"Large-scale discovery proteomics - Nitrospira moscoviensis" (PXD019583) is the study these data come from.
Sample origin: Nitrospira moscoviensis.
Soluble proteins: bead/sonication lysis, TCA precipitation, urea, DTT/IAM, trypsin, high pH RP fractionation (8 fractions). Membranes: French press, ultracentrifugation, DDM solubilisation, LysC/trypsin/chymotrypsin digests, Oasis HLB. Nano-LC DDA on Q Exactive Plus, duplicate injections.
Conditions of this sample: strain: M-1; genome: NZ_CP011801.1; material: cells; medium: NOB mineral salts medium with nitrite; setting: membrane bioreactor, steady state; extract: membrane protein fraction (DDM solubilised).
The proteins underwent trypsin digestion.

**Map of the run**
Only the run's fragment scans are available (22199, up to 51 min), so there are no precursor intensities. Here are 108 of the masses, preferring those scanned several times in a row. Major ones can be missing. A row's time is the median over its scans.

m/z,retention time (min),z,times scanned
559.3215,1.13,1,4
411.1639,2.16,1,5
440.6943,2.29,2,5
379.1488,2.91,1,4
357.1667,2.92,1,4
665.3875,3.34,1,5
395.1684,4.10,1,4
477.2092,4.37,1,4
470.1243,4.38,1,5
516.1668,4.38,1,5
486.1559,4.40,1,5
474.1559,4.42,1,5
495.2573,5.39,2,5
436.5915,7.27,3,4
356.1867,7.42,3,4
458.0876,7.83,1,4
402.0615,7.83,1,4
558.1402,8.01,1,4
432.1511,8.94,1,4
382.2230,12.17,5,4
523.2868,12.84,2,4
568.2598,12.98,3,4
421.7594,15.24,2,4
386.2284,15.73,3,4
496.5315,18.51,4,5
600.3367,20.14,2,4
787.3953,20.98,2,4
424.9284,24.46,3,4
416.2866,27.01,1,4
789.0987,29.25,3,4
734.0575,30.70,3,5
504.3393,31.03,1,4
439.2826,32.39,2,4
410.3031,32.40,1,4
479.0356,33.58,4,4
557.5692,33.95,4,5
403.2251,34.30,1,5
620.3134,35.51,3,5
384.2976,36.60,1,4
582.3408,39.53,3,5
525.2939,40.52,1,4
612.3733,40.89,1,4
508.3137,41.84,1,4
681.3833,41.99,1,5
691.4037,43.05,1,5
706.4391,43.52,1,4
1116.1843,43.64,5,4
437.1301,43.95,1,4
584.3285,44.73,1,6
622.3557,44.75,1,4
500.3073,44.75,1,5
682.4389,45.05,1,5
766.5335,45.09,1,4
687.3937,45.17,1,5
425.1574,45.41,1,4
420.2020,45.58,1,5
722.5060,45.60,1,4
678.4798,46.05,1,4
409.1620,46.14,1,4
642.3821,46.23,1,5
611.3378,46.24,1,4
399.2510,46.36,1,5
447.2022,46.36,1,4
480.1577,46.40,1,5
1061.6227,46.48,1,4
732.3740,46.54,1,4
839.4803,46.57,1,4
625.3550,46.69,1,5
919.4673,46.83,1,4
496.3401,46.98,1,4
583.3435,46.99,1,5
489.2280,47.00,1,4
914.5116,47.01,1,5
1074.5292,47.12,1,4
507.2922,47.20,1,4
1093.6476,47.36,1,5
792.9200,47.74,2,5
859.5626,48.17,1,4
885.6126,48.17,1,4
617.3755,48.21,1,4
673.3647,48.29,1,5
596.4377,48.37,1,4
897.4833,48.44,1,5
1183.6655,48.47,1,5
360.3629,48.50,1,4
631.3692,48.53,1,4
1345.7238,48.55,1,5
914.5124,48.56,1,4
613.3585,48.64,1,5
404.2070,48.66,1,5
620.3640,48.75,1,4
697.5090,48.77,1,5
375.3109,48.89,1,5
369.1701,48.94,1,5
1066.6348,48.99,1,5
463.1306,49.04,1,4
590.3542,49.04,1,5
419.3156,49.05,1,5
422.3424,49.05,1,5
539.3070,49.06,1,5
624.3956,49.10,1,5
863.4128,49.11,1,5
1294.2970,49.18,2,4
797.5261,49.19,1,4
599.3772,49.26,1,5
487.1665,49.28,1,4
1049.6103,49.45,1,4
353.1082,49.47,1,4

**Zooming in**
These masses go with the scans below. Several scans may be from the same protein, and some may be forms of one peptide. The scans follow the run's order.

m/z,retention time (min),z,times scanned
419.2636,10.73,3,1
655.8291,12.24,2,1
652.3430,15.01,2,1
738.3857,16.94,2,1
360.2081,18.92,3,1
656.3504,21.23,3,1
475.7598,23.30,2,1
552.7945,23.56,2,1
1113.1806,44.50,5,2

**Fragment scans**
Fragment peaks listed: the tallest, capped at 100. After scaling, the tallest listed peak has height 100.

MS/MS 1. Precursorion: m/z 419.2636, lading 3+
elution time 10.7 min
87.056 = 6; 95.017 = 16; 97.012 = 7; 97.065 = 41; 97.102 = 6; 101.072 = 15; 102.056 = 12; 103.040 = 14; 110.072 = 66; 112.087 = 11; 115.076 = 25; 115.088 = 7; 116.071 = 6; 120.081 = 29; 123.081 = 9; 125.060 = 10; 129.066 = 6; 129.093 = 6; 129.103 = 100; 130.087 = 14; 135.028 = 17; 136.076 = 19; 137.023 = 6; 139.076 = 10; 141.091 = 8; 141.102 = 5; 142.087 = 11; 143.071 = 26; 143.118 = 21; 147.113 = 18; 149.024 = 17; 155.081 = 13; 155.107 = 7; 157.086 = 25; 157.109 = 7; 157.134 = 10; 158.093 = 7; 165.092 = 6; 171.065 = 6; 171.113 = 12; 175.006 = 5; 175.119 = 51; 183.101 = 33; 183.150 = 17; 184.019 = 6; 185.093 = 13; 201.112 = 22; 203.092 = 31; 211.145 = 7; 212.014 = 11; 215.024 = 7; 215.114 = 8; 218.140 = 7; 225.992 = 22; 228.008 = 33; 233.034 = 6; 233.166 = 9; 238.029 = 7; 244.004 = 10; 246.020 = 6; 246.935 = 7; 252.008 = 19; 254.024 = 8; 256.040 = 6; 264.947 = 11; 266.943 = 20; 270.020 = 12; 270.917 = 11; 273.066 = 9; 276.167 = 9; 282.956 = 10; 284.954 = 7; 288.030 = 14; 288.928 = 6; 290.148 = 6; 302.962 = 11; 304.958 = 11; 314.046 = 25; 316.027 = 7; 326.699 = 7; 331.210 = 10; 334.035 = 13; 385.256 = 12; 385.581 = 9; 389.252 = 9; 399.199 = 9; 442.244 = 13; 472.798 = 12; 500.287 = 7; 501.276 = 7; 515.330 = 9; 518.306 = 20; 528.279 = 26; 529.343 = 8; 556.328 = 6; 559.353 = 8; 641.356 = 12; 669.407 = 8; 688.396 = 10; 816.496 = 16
Labelled peaks:
imm(E)	102.056
imm(R-17)	112.087
y1-18	157.109
y1-17	158.093
a2	171.113
y1	175.119
y2	276.167
y10(3+)	385.581
y3	389.252
y8(2+)	472.798
y9(2+)	529.343
y5	559.353
y6	688.396
y7	816.496
Peptide: TPLKKEGLLTR
Match confidence: 90%
Other possibilities: nothing close

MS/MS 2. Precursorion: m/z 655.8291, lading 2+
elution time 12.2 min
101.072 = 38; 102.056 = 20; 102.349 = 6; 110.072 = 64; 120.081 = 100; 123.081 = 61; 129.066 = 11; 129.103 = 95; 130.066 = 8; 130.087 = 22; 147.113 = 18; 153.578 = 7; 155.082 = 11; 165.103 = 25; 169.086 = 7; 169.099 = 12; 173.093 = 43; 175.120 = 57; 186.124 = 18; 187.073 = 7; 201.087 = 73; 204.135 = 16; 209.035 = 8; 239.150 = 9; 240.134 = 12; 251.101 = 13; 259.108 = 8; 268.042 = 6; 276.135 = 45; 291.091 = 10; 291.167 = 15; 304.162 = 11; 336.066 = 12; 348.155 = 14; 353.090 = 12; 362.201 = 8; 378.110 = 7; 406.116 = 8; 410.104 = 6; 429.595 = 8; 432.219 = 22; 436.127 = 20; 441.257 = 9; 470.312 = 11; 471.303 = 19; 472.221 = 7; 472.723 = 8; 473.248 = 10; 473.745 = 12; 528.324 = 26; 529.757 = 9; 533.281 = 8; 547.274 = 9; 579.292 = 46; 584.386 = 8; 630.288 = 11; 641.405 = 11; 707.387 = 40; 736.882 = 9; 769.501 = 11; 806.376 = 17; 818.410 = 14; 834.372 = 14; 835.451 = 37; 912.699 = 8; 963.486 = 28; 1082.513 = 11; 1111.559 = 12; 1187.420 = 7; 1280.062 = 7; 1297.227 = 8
Labelled peaks:
imm(Q)	101.072
imm(E)	102.056
imm(F)	120.081
a2	173.093
y1	175.120
b2	201.087
y2	304.162
b3	348.155
y3	432.219
y7-18(2+)	473.248
y7-17(2+)	473.745
y8-17(2+)	547.274
y4	579.292
y5	707.387
y6-17	818.410
y6	835.451
y7	963.486
Peptide: AEFQQKFQER
Match confidence: 99%
Other possibilities: nothing close

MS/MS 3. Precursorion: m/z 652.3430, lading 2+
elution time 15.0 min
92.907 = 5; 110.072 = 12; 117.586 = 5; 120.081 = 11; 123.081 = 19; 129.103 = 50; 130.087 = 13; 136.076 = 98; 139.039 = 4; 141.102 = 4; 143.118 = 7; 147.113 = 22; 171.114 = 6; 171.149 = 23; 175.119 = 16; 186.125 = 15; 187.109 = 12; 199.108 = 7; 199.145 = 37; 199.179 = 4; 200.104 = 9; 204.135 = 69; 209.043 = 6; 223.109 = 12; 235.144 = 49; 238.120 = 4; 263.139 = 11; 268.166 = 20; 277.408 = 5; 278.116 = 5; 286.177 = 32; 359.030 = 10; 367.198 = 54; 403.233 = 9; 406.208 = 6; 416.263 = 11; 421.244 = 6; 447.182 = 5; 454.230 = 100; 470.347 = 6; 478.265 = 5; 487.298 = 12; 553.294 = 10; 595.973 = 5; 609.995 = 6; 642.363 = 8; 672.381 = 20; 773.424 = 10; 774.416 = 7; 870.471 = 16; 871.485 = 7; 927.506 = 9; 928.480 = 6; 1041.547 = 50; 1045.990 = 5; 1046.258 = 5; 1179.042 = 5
Labelled peaks:
imm(Y)	136.076
y1	175.119
AGA internal	200.104
a2	235.144
b2	263.139
YGG internal	278.116
y4	416.263
y5	487.298
y7	672.381
y8	773.424
y10	927.506
y12	1041.547
Peptide: VYGGGPTGQAGALR
Match confidence: 99%
Other possibilities: nothing close

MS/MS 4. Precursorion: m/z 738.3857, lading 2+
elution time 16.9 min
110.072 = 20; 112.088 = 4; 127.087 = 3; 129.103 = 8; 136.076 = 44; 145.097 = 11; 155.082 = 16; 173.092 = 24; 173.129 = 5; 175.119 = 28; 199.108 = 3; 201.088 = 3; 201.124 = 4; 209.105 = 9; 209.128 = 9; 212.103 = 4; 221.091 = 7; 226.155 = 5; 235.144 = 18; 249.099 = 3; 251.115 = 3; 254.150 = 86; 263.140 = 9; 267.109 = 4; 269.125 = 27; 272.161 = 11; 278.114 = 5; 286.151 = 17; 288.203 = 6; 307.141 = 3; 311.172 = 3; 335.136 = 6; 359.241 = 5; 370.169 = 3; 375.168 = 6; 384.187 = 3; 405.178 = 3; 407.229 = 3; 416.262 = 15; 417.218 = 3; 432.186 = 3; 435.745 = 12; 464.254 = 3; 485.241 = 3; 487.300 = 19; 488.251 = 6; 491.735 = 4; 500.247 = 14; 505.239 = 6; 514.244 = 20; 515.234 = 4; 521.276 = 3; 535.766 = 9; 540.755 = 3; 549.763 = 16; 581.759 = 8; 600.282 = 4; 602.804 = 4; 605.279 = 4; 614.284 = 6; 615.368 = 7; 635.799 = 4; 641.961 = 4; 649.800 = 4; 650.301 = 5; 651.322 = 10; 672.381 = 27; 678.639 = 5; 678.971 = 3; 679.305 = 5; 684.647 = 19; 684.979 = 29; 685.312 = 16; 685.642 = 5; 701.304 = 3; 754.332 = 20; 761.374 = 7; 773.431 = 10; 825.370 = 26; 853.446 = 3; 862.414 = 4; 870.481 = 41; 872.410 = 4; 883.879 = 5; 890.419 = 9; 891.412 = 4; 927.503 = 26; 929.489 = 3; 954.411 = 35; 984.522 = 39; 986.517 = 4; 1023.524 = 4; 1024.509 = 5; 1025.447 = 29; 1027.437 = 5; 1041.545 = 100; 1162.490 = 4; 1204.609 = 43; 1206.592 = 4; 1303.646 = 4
Compared with scan 3, the neutral mass is about 172.09 Da heavier. Shared peaks include that scan's y1, y4, y5, y7, y8, y10 and y12.
Labelled peaks:
imm(R-17)	112.088
imm(Y)	136.076
a2	145.097
b2-18	155.082
b2	173.092
TV-28 internal	173.129
y1	175.119
PT internal	199.108
TV internal	201.124
GGP internal	212.103
YG internal	221.091
VY-28 internal	235.144
b3-18	254.150
VY internal	263.140
GGGP internal	269.125
b3	272.161
YGG internal	278.114
y2	288.203
YGGG internal	335.136
y3	359.241
PTGQ internal	384.187
y4	416.262
b4-18	417.218
y9(2+)	435.745
y10(2+)	464.254
y5	487.300
y12(2+)	521.276
y13(2+)	602.804
y7	672.381
y8	773.431
y9-17	853.446
y9	870.481
y10	927.503
y11	984.522
y12-17	1024.509
y12	1041.545
y13	1204.609
Peptide: ATVYGGGPTGQAGALR
Match confidence: 99%
Other possibilities: nothing close

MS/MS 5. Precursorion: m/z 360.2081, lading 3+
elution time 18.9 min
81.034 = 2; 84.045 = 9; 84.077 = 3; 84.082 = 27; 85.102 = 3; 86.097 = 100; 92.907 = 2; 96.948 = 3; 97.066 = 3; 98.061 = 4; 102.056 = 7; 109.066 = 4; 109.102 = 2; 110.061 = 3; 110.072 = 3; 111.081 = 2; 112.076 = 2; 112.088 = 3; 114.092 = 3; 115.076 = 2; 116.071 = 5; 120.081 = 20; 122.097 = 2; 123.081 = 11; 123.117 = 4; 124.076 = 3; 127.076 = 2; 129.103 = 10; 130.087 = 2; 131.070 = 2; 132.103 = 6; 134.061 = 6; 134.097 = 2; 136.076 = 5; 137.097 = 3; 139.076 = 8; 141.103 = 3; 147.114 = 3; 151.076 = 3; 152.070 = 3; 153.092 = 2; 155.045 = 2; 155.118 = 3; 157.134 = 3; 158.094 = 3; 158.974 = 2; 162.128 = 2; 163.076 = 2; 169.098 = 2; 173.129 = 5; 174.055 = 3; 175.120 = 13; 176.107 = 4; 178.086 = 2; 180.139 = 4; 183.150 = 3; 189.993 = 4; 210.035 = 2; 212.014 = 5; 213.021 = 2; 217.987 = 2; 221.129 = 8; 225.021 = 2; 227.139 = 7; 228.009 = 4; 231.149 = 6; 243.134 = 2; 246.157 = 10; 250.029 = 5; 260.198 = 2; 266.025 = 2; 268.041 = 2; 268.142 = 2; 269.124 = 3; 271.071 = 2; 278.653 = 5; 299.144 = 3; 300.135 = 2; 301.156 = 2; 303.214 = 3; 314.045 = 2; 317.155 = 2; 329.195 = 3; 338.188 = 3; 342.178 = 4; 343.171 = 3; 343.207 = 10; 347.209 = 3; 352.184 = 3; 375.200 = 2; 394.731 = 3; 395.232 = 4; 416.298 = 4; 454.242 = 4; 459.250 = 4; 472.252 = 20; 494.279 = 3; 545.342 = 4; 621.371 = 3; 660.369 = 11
Labelled peaks:
imm(E-18)	84.045
imm(K-17)	84.082
imm(L/I)	86.097
y1-18	98.061
imm(E)	102.056
imm(R-17)	112.088
y1	116.071
imm(F)	120.081
y2-18	169.098
b3-18	329.195
y3	343.207
b3	347.209
y4-18	454.242
y4	472.252
b4	494.279
Peptide: KFAFIERAP
Match confidence: 95%
Other possibilities: nothing close

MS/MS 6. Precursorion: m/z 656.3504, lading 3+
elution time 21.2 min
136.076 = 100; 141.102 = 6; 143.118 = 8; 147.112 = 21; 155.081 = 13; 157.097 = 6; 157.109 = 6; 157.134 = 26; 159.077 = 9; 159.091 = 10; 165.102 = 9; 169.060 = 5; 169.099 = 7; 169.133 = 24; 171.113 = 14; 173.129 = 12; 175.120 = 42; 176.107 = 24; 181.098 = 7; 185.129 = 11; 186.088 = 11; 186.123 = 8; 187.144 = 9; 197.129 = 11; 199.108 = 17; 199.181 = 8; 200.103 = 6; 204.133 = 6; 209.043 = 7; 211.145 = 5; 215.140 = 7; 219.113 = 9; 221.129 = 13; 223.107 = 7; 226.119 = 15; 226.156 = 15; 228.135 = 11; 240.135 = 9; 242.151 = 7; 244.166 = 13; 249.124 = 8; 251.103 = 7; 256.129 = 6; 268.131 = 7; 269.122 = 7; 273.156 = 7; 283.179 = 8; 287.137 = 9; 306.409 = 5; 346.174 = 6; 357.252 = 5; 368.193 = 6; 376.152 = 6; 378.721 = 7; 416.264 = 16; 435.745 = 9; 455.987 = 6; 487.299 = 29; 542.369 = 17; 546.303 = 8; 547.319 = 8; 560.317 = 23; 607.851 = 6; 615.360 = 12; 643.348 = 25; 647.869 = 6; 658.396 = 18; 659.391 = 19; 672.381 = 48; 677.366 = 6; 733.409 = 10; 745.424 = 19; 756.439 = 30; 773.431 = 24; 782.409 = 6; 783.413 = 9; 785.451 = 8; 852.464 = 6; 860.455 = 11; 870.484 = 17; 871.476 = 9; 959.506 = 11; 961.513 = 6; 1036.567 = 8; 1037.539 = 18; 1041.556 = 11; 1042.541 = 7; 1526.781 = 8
Compared with scan 4, this peptide measures about 491.27 Da heavier. Recurring here: that scan's y1, y4, y5, y7, y8, y9, y9(2+) and y12.
Labelled peaks:
imm(Y)	136.076
y1-18	157.109
y1	175.120
AGA internal	200.103
a2	223.107
GAL internal	242.151
b2	251.103
GPT internal	256.129
b5-18(2+)	273.156
TGQ internal	287.137
b3-18	346.174
y4	416.264
y9(2+)	435.745
y5	487.299
y6	615.360
y7	672.381
b7-18	745.424
y8	773.431
y9	870.484
y12	1041.556
Peptide: YSIKATVYGGGPTGQAGALR
Match confidence: 90%
Other possibilities: nothing close

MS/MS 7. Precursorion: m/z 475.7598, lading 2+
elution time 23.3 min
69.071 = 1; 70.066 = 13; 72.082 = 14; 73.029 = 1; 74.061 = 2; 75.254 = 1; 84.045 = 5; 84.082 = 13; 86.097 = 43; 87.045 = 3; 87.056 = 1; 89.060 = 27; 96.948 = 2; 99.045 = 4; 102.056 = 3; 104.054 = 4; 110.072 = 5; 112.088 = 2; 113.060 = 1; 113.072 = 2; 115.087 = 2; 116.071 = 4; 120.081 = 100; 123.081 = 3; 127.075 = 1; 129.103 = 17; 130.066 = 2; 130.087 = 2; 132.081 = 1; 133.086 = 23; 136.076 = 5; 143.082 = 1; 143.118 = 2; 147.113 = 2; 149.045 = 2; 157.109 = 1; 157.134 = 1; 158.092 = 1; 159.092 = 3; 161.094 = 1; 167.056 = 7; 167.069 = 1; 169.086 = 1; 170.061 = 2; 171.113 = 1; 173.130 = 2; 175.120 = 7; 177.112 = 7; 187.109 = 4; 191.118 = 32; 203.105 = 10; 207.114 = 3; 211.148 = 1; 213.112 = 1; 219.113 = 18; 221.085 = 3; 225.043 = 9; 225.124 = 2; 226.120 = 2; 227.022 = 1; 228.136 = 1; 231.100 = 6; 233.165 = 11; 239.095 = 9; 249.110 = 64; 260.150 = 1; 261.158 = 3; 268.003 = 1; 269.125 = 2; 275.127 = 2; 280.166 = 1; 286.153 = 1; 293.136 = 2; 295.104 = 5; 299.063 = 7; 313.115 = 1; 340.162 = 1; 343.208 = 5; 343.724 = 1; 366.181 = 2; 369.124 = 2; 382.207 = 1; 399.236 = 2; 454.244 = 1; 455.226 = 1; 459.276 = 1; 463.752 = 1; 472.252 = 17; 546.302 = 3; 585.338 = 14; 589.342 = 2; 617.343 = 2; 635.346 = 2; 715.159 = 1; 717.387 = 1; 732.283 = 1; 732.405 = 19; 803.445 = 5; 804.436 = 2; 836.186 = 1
Compared with scan 5, the neutral mass is about 128.10 Da lighter. Shared peaks include that scan's y1, y3 and y4. Moved by the same mass: that scan's b3 to 219.113 (b2 here), b4 to 366.181 (b3 here).
Labelled peaks:
imm(P)	70.066
imm(E-18)	84.045
imm(L/I)	86.097
imm(E)	102.056
imm(R-17)	112.088
y1	116.071
imm(F)	120.081
y2	187.109
a2	191.118
b2	219.113
ER internal	286.153
y3	343.208
b3	366.181
IER internal	399.236
y4-18	454.244
y4-17	455.226
y4	472.252
FIER internal	546.302
y5	585.338
y6	732.405
y7	803.445
Peptide: FAFIERAP
Match confidence: 99%
Other possibilities: nothing close

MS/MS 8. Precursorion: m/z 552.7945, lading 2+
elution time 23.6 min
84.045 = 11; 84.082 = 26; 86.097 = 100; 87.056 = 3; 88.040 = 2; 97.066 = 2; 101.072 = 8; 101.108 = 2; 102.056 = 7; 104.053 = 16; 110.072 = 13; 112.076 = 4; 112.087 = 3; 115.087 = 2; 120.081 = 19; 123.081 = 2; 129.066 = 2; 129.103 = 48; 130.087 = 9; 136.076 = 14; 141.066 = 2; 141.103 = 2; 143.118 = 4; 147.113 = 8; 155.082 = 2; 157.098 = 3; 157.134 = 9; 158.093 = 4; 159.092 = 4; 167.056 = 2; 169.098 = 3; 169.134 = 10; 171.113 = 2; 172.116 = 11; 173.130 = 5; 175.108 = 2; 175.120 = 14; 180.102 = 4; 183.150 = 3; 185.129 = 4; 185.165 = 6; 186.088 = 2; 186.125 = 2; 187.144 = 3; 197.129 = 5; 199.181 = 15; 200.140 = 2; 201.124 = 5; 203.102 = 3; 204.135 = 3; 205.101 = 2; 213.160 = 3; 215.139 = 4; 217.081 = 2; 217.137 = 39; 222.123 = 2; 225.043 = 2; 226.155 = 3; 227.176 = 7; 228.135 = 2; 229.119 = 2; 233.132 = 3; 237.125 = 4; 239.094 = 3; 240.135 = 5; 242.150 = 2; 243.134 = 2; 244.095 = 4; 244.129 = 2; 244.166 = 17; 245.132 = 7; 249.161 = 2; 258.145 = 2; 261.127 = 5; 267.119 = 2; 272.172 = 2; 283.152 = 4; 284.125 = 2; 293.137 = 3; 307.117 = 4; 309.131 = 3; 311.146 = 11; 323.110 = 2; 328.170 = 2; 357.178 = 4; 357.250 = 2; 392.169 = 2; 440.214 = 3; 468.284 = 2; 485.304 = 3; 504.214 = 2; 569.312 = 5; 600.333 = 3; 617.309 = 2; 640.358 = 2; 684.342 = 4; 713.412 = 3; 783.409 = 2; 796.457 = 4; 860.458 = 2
Labelled peaks:
imm(Q-17)	84.045
imm(K-17)	84.082
imm(L/I)	86.097
imm(D)	88.040
imm(Q)	101.072
imm(K)	101.108
imm(M)	104.053
y1-18	129.103
y1-17	130.087
y1	147.113
a2	217.137
y2-18	226.155
y2	244.166
b2	245.132
b3-64	328.170
IDQ internal	357.178
y3	357.250
b3	392.169
y4-17	468.284
y4	485.304
M[Oxidation]IDQ internal	504.214
y5	600.333
b6-64	684.342
y6	713.412
y7-64	796.457
y7	860.458
Peptide: MIM[Oxidation]IDQLPK
Match confidence: 95%
Other possibilities: nothing close

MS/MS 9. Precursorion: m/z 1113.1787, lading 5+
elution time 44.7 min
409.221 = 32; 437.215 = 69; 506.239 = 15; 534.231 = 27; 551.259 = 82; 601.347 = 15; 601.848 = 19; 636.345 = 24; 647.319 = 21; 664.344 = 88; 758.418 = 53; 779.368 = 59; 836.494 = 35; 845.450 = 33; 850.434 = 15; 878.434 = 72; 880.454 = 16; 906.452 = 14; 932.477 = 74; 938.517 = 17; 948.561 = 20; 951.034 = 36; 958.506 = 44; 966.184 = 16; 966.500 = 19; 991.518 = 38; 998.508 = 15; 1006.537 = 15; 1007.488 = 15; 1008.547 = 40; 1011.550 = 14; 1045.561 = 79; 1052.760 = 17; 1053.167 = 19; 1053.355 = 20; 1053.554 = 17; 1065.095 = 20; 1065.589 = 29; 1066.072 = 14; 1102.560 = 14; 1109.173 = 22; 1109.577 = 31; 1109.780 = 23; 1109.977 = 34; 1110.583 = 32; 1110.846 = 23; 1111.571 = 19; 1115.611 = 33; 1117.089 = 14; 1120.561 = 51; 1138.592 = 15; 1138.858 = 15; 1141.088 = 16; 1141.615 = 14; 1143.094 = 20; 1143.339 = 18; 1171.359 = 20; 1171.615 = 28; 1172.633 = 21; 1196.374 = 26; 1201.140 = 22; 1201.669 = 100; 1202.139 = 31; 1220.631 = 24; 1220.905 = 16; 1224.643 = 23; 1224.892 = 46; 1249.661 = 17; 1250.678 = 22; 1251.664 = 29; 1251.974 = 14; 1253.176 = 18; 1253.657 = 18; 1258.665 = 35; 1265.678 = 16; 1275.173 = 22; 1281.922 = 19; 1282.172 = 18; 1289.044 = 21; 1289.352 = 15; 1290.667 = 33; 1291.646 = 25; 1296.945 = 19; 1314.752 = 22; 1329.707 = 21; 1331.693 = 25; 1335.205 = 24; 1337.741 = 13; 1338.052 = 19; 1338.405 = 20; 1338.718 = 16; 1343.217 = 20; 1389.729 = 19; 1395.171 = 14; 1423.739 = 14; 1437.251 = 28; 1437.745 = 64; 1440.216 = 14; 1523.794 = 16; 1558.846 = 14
Labelled peaks: none
Peptide: no peptide assigned

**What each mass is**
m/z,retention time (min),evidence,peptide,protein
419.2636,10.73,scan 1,TPLKKEGLLTR,rpsI
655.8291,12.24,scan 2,AEFQQKFQER,tyrS
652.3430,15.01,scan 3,VYGGGPTGQAGALR,rpsI
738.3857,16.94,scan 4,ATVYGGGPTGQAGALR,rpsI
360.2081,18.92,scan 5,KFAFIERAP,tyrS
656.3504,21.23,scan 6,YSIKATVYGGGPTGQAGALR,rpsI
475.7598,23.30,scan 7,FAFIERAP,tyrS
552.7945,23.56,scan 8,MIM[Oxidation]IDQLPK,forE
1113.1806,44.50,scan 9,unlabelled,-

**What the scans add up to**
- Scans 1, 3, 4 and 6: 4 peptides of Small ribosomal subunit protein uS9 (rpsI, A0A0K2GB35). These scans cover residues 61-80 and 96-106 of its 130 residues.
- Scans 2, 5 and 7: 3 peptides of Tyrosine--tRNA ligase (tyrS, A0A0K2GCB0). These scans cover residues 306-315 and 395-403 of its 403 residues.